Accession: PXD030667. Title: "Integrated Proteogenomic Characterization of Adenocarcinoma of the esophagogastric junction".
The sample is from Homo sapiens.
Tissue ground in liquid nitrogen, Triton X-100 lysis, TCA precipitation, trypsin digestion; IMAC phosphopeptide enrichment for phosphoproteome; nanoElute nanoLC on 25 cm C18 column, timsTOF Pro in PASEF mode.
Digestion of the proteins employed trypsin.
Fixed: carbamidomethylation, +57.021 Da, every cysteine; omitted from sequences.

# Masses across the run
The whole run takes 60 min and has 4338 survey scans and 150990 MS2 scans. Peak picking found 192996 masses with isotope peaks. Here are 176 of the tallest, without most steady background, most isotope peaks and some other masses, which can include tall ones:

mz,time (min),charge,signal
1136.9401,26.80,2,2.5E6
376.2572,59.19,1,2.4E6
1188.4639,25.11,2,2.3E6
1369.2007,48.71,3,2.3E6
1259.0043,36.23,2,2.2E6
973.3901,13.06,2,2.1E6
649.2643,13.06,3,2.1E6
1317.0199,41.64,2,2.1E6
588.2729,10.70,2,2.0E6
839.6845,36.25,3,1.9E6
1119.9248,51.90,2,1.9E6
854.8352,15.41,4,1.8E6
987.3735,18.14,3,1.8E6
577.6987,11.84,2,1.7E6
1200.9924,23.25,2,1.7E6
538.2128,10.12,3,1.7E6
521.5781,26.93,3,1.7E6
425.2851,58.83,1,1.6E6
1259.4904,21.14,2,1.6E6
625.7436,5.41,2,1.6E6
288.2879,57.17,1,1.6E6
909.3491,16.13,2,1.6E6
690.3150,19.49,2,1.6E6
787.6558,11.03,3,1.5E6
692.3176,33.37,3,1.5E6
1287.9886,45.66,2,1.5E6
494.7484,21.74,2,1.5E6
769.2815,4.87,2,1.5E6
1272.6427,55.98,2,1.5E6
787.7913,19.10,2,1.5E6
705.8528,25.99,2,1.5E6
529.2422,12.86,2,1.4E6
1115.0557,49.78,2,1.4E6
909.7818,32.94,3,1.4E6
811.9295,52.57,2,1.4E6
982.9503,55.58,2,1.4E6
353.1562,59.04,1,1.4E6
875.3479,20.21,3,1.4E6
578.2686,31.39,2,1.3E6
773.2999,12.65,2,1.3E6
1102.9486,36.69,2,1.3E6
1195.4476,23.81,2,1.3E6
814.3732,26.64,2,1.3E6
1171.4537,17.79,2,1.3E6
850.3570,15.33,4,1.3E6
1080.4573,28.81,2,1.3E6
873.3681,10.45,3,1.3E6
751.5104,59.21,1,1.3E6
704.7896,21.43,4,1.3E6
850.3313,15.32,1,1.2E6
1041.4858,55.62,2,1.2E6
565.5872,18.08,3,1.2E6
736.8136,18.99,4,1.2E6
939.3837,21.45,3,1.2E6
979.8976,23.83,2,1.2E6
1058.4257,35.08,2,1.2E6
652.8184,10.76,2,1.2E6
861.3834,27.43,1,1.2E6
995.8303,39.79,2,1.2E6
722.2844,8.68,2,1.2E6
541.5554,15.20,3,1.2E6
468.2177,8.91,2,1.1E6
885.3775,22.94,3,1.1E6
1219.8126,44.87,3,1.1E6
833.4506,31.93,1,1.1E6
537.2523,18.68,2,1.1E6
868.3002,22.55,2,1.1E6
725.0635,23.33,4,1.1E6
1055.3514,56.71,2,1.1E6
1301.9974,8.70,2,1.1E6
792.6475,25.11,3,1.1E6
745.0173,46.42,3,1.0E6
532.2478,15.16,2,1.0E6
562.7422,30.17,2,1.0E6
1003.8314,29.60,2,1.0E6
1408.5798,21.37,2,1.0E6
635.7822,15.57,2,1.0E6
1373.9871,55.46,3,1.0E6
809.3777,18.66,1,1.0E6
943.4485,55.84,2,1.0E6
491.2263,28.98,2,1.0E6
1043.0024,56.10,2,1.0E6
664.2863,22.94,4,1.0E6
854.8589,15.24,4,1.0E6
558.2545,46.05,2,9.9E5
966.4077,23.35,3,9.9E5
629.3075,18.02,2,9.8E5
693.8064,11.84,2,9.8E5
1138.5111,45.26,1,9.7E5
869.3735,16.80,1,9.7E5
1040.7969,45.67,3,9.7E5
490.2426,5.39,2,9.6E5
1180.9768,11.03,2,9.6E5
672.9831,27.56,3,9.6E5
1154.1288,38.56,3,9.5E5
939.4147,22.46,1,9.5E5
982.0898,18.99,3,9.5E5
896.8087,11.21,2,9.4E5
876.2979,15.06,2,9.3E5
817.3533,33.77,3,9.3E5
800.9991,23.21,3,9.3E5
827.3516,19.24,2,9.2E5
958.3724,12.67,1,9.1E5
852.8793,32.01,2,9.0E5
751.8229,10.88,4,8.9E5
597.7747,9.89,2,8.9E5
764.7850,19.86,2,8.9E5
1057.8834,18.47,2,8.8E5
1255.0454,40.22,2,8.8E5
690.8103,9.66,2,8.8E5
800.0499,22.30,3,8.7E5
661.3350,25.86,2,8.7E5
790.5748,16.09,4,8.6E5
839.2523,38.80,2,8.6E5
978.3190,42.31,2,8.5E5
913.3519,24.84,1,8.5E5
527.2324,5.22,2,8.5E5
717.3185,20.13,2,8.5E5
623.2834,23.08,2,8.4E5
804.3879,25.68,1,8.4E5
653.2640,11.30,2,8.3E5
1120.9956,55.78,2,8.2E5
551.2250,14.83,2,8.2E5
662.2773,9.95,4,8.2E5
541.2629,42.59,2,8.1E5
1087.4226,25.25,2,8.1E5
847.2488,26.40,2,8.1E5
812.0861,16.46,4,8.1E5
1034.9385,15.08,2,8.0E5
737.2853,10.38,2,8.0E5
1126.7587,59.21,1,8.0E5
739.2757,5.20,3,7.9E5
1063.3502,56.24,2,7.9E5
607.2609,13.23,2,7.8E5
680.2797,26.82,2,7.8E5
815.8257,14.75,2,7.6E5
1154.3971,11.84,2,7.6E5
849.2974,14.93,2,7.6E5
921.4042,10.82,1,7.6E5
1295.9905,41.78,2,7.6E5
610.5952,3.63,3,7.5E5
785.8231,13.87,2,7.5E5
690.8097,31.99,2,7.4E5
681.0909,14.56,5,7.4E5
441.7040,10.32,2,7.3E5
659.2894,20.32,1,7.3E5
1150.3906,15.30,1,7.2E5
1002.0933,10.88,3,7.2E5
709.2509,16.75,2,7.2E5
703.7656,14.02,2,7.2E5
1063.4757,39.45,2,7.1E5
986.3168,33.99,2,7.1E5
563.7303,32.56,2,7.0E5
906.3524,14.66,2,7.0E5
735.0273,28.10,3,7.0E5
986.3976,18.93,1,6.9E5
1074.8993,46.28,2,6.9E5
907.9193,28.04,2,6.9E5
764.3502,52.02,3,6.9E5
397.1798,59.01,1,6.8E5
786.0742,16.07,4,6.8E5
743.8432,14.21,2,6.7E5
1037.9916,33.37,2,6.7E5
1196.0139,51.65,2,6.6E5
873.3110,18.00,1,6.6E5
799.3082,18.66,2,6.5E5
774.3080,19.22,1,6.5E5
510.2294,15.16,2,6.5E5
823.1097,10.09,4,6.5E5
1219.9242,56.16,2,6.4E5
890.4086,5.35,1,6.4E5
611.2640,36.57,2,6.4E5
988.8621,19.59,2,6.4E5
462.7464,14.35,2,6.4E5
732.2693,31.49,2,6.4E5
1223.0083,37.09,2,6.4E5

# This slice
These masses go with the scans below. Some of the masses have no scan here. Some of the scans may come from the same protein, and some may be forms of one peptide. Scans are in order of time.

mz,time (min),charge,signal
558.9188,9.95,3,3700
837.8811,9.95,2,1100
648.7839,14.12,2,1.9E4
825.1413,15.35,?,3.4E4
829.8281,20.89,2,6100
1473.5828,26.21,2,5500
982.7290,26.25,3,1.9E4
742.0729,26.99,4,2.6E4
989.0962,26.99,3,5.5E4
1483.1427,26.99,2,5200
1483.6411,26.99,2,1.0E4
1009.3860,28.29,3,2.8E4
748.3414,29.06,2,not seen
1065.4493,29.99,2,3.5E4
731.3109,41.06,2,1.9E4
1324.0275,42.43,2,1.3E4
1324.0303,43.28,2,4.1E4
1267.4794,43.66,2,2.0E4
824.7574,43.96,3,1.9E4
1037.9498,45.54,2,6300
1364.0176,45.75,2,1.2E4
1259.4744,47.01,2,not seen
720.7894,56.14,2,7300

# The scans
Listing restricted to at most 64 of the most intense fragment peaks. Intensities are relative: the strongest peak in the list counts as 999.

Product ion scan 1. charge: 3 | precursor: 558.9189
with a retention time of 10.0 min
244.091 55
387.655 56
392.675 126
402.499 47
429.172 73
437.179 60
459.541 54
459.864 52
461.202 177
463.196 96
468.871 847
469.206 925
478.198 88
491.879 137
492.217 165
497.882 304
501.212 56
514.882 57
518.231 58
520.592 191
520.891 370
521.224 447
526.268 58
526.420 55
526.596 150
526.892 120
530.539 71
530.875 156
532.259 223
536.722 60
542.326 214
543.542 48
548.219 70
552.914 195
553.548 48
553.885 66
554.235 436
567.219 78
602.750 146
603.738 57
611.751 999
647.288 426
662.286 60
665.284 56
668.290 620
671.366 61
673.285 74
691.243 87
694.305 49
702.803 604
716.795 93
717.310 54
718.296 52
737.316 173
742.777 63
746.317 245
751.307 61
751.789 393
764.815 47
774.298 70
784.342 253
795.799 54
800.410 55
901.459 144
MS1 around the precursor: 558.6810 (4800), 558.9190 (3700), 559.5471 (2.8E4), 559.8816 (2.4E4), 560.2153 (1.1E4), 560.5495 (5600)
Match: NRHS(+79.97)AQTEEPVQAK
P(correct): 0.90
Peak assignments:
y5+: 542.326
y6+: 671.366
y7+: 800.410
y8+: 901.459
y12++: 702.803
y12+++: 468.871
b6+: 774.298
b6++: 387.655
b9++: 567.219
b11++: 665.284
b13++: 764.815
y12-NH3++: 694.305
b7-H2O++: 429.172
b9-H3PO4++: 518.231
precursor-H3PO4+++: 526.268
precursor-H2O+++: 552.914
y12+++ isotope: 469.206

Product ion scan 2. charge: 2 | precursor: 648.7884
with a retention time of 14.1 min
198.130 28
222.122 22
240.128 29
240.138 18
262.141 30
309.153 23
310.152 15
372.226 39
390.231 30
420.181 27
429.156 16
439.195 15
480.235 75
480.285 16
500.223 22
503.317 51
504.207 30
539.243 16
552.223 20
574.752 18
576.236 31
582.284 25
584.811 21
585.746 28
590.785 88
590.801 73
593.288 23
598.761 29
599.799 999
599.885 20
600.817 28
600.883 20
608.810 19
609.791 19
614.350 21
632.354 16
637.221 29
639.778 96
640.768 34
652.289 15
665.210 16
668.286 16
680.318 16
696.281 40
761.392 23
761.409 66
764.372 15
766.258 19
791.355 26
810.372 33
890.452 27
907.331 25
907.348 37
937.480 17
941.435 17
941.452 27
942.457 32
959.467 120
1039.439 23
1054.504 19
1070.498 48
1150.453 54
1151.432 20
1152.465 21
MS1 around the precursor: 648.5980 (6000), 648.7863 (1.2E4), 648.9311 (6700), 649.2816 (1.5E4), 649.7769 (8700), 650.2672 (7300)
Match: (-17.03)-QKS(+79.97)EEELKDK
P(correct): 0.99
Peak assignments:
y2+: 262.141
y3+: 390.231
y4+: 503.317
y5+: 632.354
y6+: 761.409
y7+: 890.452
b2+: 240.138
b5+: 665.210
b7+: 907.348
b9+: 1150.453
y3-H2O+: 372.226
y5-H2O+: 614.350
y8-H3PO4+: 959.467
y8-H2O+: 1039.439
y8-H3PO4++: 480.235
b2-H2O+: 222.122
b3-H3PO4+: 309.153
b6-H3PO4+: 696.281
b8-H3PO4+: 937.480
a5+: 637.221
precursor-H3PO4++: 599.799
precursor-H2O++: 639.778

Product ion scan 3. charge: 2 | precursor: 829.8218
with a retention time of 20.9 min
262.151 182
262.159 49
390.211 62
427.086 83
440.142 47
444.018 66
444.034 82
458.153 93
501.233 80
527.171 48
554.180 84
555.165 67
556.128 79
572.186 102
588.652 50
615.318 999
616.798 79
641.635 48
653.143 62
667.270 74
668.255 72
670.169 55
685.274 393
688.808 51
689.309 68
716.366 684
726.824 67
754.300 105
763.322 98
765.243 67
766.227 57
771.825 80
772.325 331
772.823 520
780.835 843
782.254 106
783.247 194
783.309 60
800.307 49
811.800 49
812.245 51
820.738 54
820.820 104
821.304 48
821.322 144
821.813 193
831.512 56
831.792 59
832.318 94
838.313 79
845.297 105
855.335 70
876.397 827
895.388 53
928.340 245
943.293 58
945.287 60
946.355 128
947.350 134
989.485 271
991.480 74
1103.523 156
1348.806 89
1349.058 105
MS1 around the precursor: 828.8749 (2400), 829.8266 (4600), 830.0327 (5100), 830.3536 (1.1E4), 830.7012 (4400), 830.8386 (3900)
Match: S(+79.97)DGSENLCTPQQSR
P(correct): 0.65
Not ruled out: SDGS(+79.97)ENLCTPQQSR, probability 0.35
Too few site-determining ions to place the modification firmly.
Peak assignments, assuming the first:
y2+: 262.151
y3+: 390.211
y5+: 615.318
y6+: 716.366
y7+: 876.397
y8+: 989.485
y9+: 1103.523
y10++: 616.798
y12++: 688.808
b4+: 427.086
b5+: 556.128
b6+: 670.169
b7+: 783.247
b8+: 943.293
y4-NH3+: 501.233
b5-H3PO4+: 458.153
b6-H3PO4+: 572.186
b6-NH3+: 653.143
b7-H3PO4+: 685.274
b7-H2O+: 765.243
b7-NH3+: 766.227
b8-H3PO4+: 845.297
b9-H3PO4+: 946.355
precursor-H3PO4++: 780.835
precursor-H2O++: 820.820
precursor-NH3++: 821.322
y12++ isotope: 689.309
b9-H3PO4+ isotope: 947.350

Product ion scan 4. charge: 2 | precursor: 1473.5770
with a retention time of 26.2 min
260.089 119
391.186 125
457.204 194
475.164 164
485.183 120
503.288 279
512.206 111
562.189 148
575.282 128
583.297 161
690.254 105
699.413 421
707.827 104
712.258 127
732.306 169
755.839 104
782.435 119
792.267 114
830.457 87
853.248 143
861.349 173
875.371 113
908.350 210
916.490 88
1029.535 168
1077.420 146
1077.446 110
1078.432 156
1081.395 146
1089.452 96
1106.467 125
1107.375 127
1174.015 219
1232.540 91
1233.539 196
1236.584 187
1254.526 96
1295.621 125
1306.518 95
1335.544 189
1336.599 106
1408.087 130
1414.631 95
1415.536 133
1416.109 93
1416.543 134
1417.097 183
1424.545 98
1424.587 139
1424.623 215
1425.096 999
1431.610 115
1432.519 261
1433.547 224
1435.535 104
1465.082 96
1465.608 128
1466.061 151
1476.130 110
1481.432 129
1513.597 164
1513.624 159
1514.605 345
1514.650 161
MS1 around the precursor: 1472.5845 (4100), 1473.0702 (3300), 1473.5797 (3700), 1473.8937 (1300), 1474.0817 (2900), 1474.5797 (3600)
Match: KDEETEESEYDS(+79.97)EHENSEPVTNIR
P(correct): 0.75
Not ruled out: KDEETEESEY(+79.97)DSEHENSEPVTNIR, probability 0.05; KDEETEES(+79.97)EYDSEHENSEPVTNIR, probability 0.05
Too few site-determining ions to place the modification firmly.
Peak assignments, assuming the first:
y4+: 503.288
y6+: 699.413
y9+: 1029.535
y11+: 1295.621
b6+: 732.306
b7+: 861.349
b9+: 1077.420
y20-H3PO4++: 1174.015
b4-NH3+: 485.183
b12-H3PO4+: 1424.545
precursor-H3PO4++: 1424.587
precursor-NH3++: 1465.082
int(DEET): 475.164
b9+ isotope: 1078.432

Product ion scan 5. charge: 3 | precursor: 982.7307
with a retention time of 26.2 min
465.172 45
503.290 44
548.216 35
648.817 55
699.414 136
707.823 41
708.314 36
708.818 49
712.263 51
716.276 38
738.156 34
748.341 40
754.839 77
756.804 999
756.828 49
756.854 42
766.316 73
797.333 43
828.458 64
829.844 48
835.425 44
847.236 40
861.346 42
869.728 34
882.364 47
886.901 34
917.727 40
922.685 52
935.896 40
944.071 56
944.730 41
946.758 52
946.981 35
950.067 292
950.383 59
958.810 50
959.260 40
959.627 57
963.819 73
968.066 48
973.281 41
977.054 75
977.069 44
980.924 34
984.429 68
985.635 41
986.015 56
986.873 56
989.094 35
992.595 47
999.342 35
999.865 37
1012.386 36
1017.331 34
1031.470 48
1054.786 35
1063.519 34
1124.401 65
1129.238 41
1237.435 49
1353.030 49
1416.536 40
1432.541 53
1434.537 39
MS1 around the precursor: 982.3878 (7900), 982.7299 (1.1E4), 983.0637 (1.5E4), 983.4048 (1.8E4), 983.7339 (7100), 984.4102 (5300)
Match: KDEETEESEYDSEHENS(+79.97)EPVTNIR
P(correct): 0.45
Not ruled out: KDEETEESEYDS(+79.97)EHENSEPVTNIR, probability 0.05; KDEETEESEY(+79.97)DSEHENSEPVTNIR, probability 0.05; other, probability 0.45
Too few site-determining ions to place the modification firmly.
Peak assignments, assuming the first:
y4+: 503.290
y6+: 699.414
y7+: 828.458
b7+: 861.346
b18++: 1124.401
precursor-H3PO4+++: 950.067
precursor-NH3+++: 977.054

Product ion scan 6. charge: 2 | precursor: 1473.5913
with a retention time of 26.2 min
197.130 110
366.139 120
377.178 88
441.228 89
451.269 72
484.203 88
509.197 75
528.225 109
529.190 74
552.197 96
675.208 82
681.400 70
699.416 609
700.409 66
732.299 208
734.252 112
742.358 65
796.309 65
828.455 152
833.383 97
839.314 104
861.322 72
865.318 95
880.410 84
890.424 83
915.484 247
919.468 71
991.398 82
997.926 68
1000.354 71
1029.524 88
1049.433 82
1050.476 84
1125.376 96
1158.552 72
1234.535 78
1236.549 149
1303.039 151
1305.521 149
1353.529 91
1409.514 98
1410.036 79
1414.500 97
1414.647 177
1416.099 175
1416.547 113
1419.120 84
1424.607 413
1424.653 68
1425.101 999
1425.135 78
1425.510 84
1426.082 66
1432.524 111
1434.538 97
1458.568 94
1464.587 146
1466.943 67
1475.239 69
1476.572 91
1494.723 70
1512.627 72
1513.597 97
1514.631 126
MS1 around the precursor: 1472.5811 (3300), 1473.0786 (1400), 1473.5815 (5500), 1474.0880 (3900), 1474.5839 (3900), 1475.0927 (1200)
Match: KDEETEESEYDS(+79.97)EHENSEPVTNIR
P(correct): 0.55
Not ruled out: KDEETEES(+79.97)EYDSEHENSEPVTNIR, probability 0.30; other, probability 0.15
Too few site-determining ions to place the modification firmly.
Peak assignments, assuming the first:
y6+: 699.416
y7+: 828.455
y8+: 915.484
y9+: 1029.524
y10+: 1158.552
y12+: 1424.653
y23++: 1409.514
b6+: 732.299
y6-H2O+: 681.400
y16-NH3++: 991.398
y22-H3PO4++: 1303.039
b4-H2O+: 484.203
precursor-H3PO4++: 1424.607
precursor-H2O++: 1464.587
precursor-H3PO4++ isotope: 1425.101

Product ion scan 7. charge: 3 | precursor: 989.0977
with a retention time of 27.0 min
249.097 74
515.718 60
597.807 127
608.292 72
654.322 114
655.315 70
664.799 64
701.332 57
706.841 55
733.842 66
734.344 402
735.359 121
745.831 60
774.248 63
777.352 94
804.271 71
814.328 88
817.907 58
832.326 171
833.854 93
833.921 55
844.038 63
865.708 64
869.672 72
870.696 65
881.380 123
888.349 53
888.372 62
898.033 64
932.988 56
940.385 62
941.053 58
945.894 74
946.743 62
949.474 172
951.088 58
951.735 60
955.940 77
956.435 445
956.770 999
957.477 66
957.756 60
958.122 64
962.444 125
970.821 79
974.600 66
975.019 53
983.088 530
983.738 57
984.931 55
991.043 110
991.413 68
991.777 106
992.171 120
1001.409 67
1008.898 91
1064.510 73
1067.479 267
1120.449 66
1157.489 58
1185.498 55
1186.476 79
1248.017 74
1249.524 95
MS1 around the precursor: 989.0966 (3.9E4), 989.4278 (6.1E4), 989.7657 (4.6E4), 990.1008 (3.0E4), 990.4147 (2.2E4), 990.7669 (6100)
Match: ILEDHGS(+79.97)PAGEIDDEDKDKDETETVK
P(correct): 0.90
Peak assignments:
y8+: 949.474
y9+: 1064.510
y11++: 654.322
y14++: 833.854
y19++: 1067.479
y22++: 1248.017
b5+: 608.292
b7+: 832.326
b11+: 1186.476
b18++: 1008.898
b7-H3PO4+: 734.344
b7-H2O+: 814.328
precursor-H3PO4+++: 956.435
precursor-H2O+++: 983.088
precursor-H3PO4+++ isotope: 956.770

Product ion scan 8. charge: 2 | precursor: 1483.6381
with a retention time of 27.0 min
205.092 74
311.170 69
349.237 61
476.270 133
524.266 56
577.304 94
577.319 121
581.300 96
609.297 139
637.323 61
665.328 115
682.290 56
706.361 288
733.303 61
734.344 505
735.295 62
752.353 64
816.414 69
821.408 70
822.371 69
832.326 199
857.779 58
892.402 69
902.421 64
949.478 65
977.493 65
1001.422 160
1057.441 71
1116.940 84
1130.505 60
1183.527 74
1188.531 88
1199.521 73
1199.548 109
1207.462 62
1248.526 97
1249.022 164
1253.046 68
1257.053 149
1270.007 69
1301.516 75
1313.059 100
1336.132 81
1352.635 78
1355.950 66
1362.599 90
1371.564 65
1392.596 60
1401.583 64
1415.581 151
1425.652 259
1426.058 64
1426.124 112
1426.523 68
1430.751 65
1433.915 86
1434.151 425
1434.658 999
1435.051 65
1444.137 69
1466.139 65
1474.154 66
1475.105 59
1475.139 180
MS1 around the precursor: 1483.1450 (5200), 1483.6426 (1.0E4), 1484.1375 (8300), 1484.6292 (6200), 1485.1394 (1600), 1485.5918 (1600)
Match: ILEDHGS(+79.97)PAGEIDDEDKDKDETETVK with an M+1 precursor
P(correct): 0.90
Peak assignments:
y4+: 476.270
y5+: 577.319
y6+: 706.361
y8+: 949.478
b6+: 665.328
b7+: 832.326
b10+: 1057.441
y21-H3PO4++: 1130.505
b7-H3PO4+: 734.344
b9-H3PO4+: 902.421
b23-NH3++: 1301.516
b25-NH3++: 1401.583
precursor-H3PO4++: 1434.151
precursor-H2O++: 1474.154
precursor-H3PO4++ isotope: 1434.658

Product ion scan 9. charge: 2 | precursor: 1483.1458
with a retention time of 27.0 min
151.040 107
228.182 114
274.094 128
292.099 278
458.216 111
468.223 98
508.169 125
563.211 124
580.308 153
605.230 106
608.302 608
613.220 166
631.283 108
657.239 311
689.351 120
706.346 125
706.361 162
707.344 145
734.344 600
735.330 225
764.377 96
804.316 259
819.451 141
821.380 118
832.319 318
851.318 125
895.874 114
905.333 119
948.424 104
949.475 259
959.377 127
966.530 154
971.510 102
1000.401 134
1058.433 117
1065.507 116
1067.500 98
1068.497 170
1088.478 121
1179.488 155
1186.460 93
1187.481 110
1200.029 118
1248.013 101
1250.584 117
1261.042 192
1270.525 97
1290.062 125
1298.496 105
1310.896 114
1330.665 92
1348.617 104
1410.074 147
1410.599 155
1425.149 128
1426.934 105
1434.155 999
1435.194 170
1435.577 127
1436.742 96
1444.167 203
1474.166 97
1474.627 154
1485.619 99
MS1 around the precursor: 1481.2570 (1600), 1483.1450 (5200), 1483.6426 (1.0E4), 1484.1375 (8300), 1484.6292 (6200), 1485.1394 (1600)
The same neutral mass as scan 7, in a different charge state and at about the same time. The peaks in common include scan 7's b5+, b7+, b11+, y8+, y19++ and y22++.
Match: ILEDHGS(+79.97)PAGEIDDEDKDKDETETVK
P(correct): 0.90
Peak assignments:
y6+: 706.361
y7+: 821.380
y8+: 949.475
y19++: 1067.500
y21++: 1179.488
y22++: 1248.013
b5+: 608.302
b7+: 832.319
b9+: 1000.401
b11+: 1186.460
b25++: 1410.074
b7-H3PO4+: 734.344
b11-H3PO4+: 1088.478
b23-H3PO4++: 1261.042
a7+: 804.316
precursor-H3PO4++: 1434.155
precursor-NH3++: 1474.627

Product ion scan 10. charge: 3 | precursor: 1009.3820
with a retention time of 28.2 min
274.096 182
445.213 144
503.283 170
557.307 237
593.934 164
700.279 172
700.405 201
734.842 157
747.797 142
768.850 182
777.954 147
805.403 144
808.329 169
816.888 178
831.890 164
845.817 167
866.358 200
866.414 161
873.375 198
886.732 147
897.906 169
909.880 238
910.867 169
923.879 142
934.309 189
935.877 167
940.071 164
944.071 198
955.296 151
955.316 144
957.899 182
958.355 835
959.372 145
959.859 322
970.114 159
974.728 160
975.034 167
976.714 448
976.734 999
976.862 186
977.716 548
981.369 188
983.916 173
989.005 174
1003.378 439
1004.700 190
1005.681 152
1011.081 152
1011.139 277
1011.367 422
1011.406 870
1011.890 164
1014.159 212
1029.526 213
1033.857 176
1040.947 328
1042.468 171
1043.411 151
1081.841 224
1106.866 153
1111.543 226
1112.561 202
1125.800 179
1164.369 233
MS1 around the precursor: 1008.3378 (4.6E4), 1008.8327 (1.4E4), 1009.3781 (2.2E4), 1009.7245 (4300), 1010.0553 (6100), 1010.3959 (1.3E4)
Match: KDEET(+79.97)EESEYDS(+79.97)EHENSEPVTNIR
P(correct): 0.15
Not ruled out: KDEETEES(+79.97)EYDS(+79.97)EHENSEPVTNIR, probability 0.10; KDEET(+79.97)EESEY(+79.97)DSEHENSEPVTNIR, probability 0.10; KDEET(+79.97)EES(+79.97)EYDSEHENSEPVTNIR, probability 0.05; other, probability 0.60
Too few site-determining ions to place the modification firmly.
Peak assignments, assuming the first:
y9+: 1029.526
y17++: 1043.411
b18++: 1164.369
precursor-H3PO4+++: 976.734
precursor-H2O+++: 1003.378

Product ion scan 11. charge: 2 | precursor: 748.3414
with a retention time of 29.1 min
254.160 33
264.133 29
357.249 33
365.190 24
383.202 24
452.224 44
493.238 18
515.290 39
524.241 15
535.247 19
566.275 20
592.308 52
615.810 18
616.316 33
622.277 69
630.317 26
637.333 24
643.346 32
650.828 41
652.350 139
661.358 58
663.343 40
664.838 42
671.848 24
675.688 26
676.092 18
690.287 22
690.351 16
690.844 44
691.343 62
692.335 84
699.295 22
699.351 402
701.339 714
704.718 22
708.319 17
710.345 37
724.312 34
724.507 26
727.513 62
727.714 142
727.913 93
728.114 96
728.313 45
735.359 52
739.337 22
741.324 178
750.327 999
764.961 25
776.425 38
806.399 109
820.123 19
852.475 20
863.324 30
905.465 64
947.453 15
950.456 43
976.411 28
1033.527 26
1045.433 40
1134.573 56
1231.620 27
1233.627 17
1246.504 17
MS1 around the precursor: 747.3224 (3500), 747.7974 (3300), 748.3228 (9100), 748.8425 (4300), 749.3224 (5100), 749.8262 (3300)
Match: S(+79.97)PPTQVAISSDSAR
P(correct): 0.99
Peak assignments:
y5+: 535.247
y6+: 622.277
y7+: 735.359
y8+: 806.399
y9+: 905.465
y10+: 1033.527
y11+: 1134.573
y12+: 1231.620
y12++: 616.316
y13++: 664.838
b6+: 690.287
b3-H3PO4+: 264.133
b5-H3PO4+: 493.238
b6-H3PO4+: 592.308
b7-H3PO4+: 663.343
b8-H3PO4+: 776.425
precursor-H3PO4++: 699.351
precursor-H2O++: 739.337

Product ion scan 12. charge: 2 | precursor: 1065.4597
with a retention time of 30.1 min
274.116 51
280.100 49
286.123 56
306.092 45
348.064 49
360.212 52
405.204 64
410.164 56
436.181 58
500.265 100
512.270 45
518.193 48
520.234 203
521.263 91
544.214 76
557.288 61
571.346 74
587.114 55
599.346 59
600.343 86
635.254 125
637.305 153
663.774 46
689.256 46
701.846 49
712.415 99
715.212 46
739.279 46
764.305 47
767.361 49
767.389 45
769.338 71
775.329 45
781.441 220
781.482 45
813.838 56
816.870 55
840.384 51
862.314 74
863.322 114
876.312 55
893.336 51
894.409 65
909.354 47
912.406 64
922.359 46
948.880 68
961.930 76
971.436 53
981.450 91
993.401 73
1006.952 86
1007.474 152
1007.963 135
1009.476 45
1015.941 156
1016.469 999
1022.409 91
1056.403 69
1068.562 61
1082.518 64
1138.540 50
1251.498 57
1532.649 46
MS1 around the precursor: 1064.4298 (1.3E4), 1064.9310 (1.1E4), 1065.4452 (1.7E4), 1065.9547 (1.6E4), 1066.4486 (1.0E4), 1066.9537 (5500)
Match: not identified

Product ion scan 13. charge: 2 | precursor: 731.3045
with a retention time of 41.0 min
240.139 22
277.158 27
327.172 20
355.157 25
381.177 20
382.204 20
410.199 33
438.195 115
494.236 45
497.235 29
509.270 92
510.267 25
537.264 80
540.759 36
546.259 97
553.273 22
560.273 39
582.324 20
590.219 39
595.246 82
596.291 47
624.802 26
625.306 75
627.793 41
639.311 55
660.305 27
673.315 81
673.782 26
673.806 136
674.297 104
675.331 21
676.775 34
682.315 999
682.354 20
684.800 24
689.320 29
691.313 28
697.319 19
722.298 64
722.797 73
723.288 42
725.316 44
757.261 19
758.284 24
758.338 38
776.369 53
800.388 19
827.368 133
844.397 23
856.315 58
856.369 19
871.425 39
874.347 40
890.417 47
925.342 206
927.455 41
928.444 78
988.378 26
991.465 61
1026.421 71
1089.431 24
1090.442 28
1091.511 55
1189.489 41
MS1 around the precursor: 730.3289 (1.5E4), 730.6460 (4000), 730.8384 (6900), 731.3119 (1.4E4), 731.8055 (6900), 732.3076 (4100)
Match: (-17.03)-QATPGVPAQQS(+79.97)PSM
P(correct): 0.85
Not ruled out: (-17.03)-QATPGVPAQQSPS(+79.97)M, probability 0.05
Too few site-determining ions to place the modification firmly.
Peak assignments, assuming the first:
y6+: 757.261
y8+: 925.342
b4+: 381.177
b5+: 438.195
b6+: 537.264
y8-H3PO4+: 827.368
a5+: 410.199
a6+: 509.270
precursor-H3PO4++: 682.315
precursor-H2O++: 722.298
precursor-NH3++: 722.797

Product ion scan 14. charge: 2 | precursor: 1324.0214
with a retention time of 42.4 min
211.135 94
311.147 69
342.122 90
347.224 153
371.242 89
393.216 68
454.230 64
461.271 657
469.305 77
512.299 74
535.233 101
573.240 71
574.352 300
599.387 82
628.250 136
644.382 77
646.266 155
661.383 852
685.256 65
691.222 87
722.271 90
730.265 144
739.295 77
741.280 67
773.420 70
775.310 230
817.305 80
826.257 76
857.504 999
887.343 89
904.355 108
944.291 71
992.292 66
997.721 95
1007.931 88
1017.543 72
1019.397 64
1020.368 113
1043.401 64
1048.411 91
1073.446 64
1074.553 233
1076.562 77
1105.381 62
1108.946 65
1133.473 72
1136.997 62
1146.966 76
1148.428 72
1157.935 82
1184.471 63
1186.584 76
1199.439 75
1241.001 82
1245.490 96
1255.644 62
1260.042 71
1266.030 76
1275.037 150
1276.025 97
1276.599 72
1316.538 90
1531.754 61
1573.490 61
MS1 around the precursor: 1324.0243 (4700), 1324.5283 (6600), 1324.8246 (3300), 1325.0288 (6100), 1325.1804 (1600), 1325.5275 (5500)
Match: SDISDQEEDEES(+79.97)EGCPVSINLSK
P(correct): 0.99
Peak assignments:
y3+: 347.224
y4+: 461.271
y5+: 574.352
y6+: 661.383
y8+: 857.504
y9+: 1017.543
y10+: 1074.553
b6+: 646.266
b7+: 775.310
b8+: 904.355
b9+: 1019.397
b10+: 1148.428
b13+: 1573.490
y11-NH3+: 1186.584
y20-NH3++: 1157.935
b6-H2O+: 628.250
b8-NH3+: 887.343
precursor-H3PO4++: 1275.037

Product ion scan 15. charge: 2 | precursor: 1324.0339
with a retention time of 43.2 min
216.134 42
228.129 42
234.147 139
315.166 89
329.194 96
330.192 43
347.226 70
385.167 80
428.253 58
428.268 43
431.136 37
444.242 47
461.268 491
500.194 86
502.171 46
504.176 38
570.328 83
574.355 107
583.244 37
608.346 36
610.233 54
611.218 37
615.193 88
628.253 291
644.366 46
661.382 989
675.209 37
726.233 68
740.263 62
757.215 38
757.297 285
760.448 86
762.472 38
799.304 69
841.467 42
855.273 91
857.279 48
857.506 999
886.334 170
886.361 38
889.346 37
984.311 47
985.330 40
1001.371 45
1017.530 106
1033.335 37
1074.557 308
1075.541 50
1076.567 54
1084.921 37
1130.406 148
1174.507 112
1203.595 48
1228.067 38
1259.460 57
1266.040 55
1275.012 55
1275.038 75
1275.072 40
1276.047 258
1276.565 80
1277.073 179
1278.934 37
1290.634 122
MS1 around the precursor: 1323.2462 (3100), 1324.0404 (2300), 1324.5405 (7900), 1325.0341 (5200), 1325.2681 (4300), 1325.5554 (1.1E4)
The same precursor as scan 14. A modification may sit on another residue here, which would move the fragments between the two sites. Shared peaks include scan 14's y3+, y4+, y5+, y6+, y8+, y9+ and y10+.
Match: SDIS(+79.97)DQEEDEESEGCPVSINLSK
P(correct): 0.75
Not ruled out: S(+79.97)DISDQEEDEESEGCPVSINLSK, probability 0.25
Too few site-determining ions to place the modification firmly.
Peak assignments, assuming the first:
y2+: 234.147
y3+: 347.226
y4+: 461.268
y5+: 574.355
y6+: 661.382
y7+: 760.448
y8+: 857.506
y9+: 1017.530
y10+: 1074.557
y11+: 1203.595
y12+: 1290.634
b6+: 726.233
b7+: 855.273
b8+: 984.311
y2-H2O+: 216.134
y4-NH3+: 444.242
y6-NH3+: 644.366
b4-H3PO4+: 385.167
b5-H3PO4+: 500.194
b6-H3PO4+: 628.253
b7-H3PO4+: 757.297
b8-H3PO4+: 886.334
b9-H3PO4+: 1001.371
b10-H3PO4+: 1130.406
b11-H3PO4+: 1259.460
precursor-H3PO4++: 1275.038
int(SIN): 315.166

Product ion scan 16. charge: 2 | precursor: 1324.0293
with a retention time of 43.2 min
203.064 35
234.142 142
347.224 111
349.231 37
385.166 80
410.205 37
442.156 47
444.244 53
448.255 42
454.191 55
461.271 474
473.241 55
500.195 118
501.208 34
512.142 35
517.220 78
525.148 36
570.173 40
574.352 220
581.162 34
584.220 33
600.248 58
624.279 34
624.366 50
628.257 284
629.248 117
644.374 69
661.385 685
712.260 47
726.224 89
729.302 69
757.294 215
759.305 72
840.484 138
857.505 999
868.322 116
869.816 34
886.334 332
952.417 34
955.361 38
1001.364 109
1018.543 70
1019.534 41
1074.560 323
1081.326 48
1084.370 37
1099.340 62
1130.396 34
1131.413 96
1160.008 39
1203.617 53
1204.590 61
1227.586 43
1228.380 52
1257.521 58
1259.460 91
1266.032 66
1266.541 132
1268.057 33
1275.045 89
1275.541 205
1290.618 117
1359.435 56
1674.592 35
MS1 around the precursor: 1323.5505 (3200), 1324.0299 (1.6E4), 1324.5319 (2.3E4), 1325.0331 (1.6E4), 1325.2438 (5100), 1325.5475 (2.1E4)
The same precursor as scan 14. A modification may sit on another residue here, which would move the fragments between the two sites. Recurring here: scan 14's y3+, y4+, y5+, y6+, y8+ and y10+.
Match: SDIS(+79.97)DQEEDEESEGCPVSINLSK
P(correct): 0.90
Not ruled out: S(+79.97)DISDQEEDEESEGCPVSINLSK, probability 0.10
Too few site-determining ions to place the modification firmly.
Peak assignments, assuming the first:
y2+: 234.142
y3+: 347.224
y4+: 461.271
y5+: 574.352
y6+: 661.385
y8+: 857.505
y10+: 1074.560
y11+: 1203.617
y12+: 1290.618
b2+: 203.064
b6+: 726.224
b9+: 1099.340
b10+: 1228.380
y4-NH3+: 444.244
y8-NH3+: 840.484
y17-H2O++: 952.417
b4-H3PO4+: 385.166
b5-H3PO4+: 500.195
b6-H3PO4+: 628.257
b7-H3PO4+: 757.294
b8-H3PO4+: 886.334
b9-H3PO4+: 1001.364
b9-H2O+: 1081.326
b10-H3PO4+: 1130.396
b11-H3PO4+: 1259.460
precursor-H3PO4++: 1275.045
int(PVSINL): 624.366
precursor-H3PO4++ isotope: 1275.541

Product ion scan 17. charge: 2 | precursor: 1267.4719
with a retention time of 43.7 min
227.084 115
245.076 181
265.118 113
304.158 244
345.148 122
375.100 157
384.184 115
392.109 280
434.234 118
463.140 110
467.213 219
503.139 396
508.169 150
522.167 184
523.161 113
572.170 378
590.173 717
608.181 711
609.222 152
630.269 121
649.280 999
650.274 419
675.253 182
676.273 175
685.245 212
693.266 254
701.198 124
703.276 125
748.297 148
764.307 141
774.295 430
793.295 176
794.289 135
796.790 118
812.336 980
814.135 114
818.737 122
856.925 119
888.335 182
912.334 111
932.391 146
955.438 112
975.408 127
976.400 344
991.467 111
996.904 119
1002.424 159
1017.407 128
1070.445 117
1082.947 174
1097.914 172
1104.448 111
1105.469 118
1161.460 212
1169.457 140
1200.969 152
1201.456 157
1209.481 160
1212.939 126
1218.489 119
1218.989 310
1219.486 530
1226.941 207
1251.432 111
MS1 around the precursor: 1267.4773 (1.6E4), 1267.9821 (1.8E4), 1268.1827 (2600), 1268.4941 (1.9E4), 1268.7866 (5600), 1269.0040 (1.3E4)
Match: EM(+15.99)DESLANLS(+79.97)EDEYYSEEER
P(correct): 0.85
Not ruled out: other, probability 0.15
Peak assignments:
y2+: 304.158
y5+: 649.280
y6+: 812.336
y7+: 975.408
y8+: 1104.448
y9+: 1219.486
b3+: 392.109
b5+: 608.181
y9-H2O+: 1201.456
b4-H2O+: 503.139
b5-H2O+: 590.173
b7-H2O+: 774.295
b8-H2O+: 888.335
b9-CH4SO+: 955.438
b9-NH3+: 1002.424
precursor-H3PO4++: 1218.489
int(DE): 245.076
precursor-H3PO4++ isotope: 1218.989

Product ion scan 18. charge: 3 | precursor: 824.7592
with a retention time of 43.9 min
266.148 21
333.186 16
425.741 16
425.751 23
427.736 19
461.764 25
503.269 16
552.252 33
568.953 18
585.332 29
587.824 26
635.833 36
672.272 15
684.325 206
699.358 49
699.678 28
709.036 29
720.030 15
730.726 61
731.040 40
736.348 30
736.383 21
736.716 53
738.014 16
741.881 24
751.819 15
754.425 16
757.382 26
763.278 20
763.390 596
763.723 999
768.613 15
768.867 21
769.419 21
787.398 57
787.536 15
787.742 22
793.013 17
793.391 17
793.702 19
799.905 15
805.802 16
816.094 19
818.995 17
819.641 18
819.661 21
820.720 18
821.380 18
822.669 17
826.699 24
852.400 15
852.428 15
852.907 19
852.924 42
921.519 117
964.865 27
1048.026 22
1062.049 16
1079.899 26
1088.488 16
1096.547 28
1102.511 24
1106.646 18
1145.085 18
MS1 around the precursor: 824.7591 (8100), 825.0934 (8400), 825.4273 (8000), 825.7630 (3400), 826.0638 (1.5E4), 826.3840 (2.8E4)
Match: YFPERAGNATYPSAPRHTIAPR
P(correct): 0.60
Not ruled out: other, probability 0.40
Peak assignments:
y7++: 425.751
y14++: 769.419
b7+: 821.380
b12++: 684.325

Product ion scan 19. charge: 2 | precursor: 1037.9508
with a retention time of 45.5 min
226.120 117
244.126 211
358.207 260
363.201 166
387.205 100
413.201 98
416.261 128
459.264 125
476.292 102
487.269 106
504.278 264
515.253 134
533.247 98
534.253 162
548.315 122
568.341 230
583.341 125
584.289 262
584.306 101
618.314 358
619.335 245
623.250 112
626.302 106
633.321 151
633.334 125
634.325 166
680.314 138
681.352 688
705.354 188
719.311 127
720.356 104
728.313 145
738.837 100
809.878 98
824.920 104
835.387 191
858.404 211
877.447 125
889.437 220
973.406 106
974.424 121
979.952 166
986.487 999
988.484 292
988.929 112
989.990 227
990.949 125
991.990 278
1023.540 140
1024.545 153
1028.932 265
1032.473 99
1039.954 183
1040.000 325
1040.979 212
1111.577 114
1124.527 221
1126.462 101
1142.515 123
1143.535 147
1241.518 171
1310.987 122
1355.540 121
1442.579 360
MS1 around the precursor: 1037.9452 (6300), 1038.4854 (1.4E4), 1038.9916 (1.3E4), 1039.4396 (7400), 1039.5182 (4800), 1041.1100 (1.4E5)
Match: GSVFLESDSS(+79.97)PPSSSDAGLR
P(correct): 0.75
Not ruled out: GSVFLESDS(+79.97)SPPSSSDAGLR, probability 0.20
Too few site-determining ions to place the modification firmly.
Peak assignments, assuming the first:
y4+: 416.261
y6+: 618.314
y7+: 705.354
y9+: 889.437
y10+: 986.487
y13+: 1355.540
y14+: 1442.579
b3+: 244.126
b5+: 504.278
b6+: 633.321
b7+: 720.356
b8+: 835.387
b3-H2O+: 226.120
precursor-H2O++: 1028.932

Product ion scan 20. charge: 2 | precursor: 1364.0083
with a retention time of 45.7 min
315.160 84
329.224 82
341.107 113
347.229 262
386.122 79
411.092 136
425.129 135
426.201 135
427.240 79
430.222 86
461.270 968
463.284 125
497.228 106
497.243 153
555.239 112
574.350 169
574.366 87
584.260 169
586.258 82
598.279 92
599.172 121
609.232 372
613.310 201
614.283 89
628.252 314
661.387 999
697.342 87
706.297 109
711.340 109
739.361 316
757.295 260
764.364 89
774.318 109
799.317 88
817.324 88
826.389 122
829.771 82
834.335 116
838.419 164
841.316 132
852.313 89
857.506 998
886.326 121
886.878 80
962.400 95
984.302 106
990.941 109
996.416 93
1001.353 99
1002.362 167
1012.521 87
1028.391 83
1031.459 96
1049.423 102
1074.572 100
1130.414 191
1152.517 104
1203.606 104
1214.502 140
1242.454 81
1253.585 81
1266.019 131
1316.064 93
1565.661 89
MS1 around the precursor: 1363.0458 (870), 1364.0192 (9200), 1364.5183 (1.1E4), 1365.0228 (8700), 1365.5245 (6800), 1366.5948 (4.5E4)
Compared with scan 16, the neutral mass is about 79.96 Da heavier. The peaks in common include scan 16's y3+, y4+, y5+, y6+, y8+, y10+ and y11+.
Match: S(+79.97)DISDQEEDEES(+79.97)EGCPVSINLSK
P(correct): 0.65
Not ruled out: SDIS(+79.97)DQEEDEES(+79.97)EGCPVSINLSK, probability 0.35
Too few site-determining ions to place the modification firmly.
Peak assignments, assuming the first:
y3+: 347.229
y4+: 461.270
y5+: 574.350
y6+: 661.387
y8+: 857.506
y10+: 1074.572
y11+: 1203.606
b8+: 984.302
y3-H2O+: 329.224
y21-NH3++: 1214.502
b6-H3PO4+: 628.252
b7-H3PO4+: 757.295
b8-H3PO4+: 886.326
b9-H3PO4+: 1001.353
b10-H3PO4+: 1130.414

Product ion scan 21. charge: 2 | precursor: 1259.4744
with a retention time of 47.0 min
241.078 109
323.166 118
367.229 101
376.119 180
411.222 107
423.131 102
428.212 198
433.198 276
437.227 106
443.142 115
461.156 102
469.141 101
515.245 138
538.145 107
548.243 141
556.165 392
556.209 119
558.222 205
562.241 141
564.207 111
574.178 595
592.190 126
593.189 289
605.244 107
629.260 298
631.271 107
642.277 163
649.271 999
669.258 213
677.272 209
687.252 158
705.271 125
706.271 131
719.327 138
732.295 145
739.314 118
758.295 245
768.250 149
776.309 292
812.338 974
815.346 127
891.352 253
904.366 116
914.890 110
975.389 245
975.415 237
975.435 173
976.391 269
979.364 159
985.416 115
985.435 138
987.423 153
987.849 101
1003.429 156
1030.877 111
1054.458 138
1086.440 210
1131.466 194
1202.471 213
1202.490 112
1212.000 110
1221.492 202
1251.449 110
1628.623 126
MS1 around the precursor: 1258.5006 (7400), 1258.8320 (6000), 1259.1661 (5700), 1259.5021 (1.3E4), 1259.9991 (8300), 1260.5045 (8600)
Relative to scan 17, this peptide measures about 15.99 Da lighter. The peaks in common include scan 17's y5+, y6+ and y7+. Shifted by that mass: scan 17's b3+ to 376.119, b5+ to 592.190.
Match: EMDESLANLS(+79.97)EDEYYSEEER
P(correct): 0.99
Peak assignments:
y3+: 433.198
y4+: 562.241
y5+: 649.271
y6+: 812.338
y7+: 975.415
y12+: 1628.623
b3+: 376.119
b5+: 592.190
b6+: 705.271
b7+: 776.309
b9+: 1003.429
y5-H2O+: 631.271
y8-H2O+: 1086.440
y9-NH3+: 1202.471
y15-H3PO4++: 914.890
b5-H2O+: 574.178
b6-H2O+: 687.252
b7-H2O+: 758.295
b9-H2O+: 985.435
a9+: 975.435

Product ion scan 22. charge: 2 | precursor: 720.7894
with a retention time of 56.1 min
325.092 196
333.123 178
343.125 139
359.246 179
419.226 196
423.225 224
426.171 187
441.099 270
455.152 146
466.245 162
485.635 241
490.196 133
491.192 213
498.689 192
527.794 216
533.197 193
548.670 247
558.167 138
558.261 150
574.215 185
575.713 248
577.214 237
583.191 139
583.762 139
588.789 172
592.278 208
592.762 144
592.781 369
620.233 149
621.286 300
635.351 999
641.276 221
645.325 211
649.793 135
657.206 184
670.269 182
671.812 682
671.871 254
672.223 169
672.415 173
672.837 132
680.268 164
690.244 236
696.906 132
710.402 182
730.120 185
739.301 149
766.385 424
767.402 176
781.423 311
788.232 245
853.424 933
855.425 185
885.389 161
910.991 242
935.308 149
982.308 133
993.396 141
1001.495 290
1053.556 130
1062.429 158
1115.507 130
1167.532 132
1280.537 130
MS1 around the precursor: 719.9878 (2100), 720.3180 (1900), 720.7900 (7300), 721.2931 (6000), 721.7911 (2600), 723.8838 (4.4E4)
Match: TGS(+79.97)DFSMFEALR
P(correct): 0.90
Not ruled out: T(+79.97)GSDFSMFEALR, probability 0.10
Too few site-determining ions to place the modification firmly.
Peak assignments, assuming the first:
y3+: 359.246
y5+: 635.351
y6+: 766.385
y7+: 853.424
y9+: 1115.507
y9++: 558.261
y11++: 670.269
b4+: 441.099
y10-H3PO4++: 592.781
y11-H3PO4++: 621.286
b4-H3PO4+: 343.125
b5-H3PO4+: 490.196
b6-H3PO4+: 577.214
b7-H2O+: 788.232
b8-H2O+: 935.308
precursor-H3PO4++: 671.812

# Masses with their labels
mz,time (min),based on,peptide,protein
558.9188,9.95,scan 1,NRHS(+79.97)AQTEEPVQAK,PCM1
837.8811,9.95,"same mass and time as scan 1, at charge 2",NRHS(+79.97)AQTEEPVQAK,PCM1
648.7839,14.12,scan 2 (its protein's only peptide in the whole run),(-17.03)-QKS(+79.97)EEELKDK,KNSTRN (rests on one peptide)
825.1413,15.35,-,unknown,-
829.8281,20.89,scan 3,S(+79.97)DGSENLCTPQQSR (site uncertain),PCM1
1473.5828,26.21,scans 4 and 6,KDEETEESEYDS(+79.97)EHENSEPVTNIR (site uncertain),PCM1
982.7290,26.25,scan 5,KDEETEESEYDSEHENS(+79.97)EPVTNIR (only a guess),"PCM1, if the peptide is right"
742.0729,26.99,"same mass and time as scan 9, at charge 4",ILEDHGS(+79.97)PAGEIDDEDKDKDETETVK,PCM1
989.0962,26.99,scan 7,ILEDHGS(+79.97)PAGEIDDEDKDKDETETVK,PCM1
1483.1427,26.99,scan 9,ILEDHGS(+79.97)PAGEIDDEDKDKDETETVK,PCM1
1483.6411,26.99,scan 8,ILEDHGS(+79.97)PAGEIDDEDKDKDETETVK with an M+1 precursor,PCM1
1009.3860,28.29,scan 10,KDEET(+79.97)EESEYDS(+79.97)EHENSEPVTNIR (only a guess),"PCM1, if the peptide is right"
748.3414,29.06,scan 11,S(+79.97)PPTQVAISSDSAR,CCDC9B
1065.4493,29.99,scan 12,unknown,-
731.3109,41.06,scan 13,(-17.03)-QATPGVPAQQS(+79.97)PSM (site uncertain),KDM1A
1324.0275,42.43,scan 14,SDISDQEEDEES(+79.97)EGCPVSINLSK,PCM1
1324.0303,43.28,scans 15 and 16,SDIS(+79.97)DQEEDEESEGCPVSINLSK (site uncertain),PCM1
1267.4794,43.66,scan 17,EM(+15.99)DESLANLS(+79.97)EDEYYSEEER,KDM1A
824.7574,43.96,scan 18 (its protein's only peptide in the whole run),YFPERAGNATYPSAPRHTIAPR (uncertain),"CIMAP1B, if the peptide is right (rests on one peptide)"
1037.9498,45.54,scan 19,GSVFLESDSS(+79.97)PPSSSDAGLR (site uncertain),TBC1D16
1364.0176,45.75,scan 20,S(+79.97)DISDQEEDEES(+79.97)EGCPVSINLSK (site uncertain),PCM1
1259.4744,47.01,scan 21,EMDESLANLS(+79.97)EDEYYSEEER,KDM1A
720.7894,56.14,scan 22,TGS(+79.97)DFSMFEALR (site uncertain),PCM1

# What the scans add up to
- Scans 1, 3, 4, 6, 7, 8, 9, 14, 15, 16, 20 and 22: 6 peptides of Pericentriolar material 1 protein (PCM1, Q15154). These scans cover residues 526-549, 869-882, 1332-1345, 1371-1382, 1724-1749 and 1765-1787 of its 2024 residues. Scans 5 and 10 may belong here too.
- Scans 13, 17 and 21: 2 peptides of Lysine-specific histone demethylase 1A (KDM1A, O60341). These scans cover residues 122-141 and 839-852 of its 852 residues.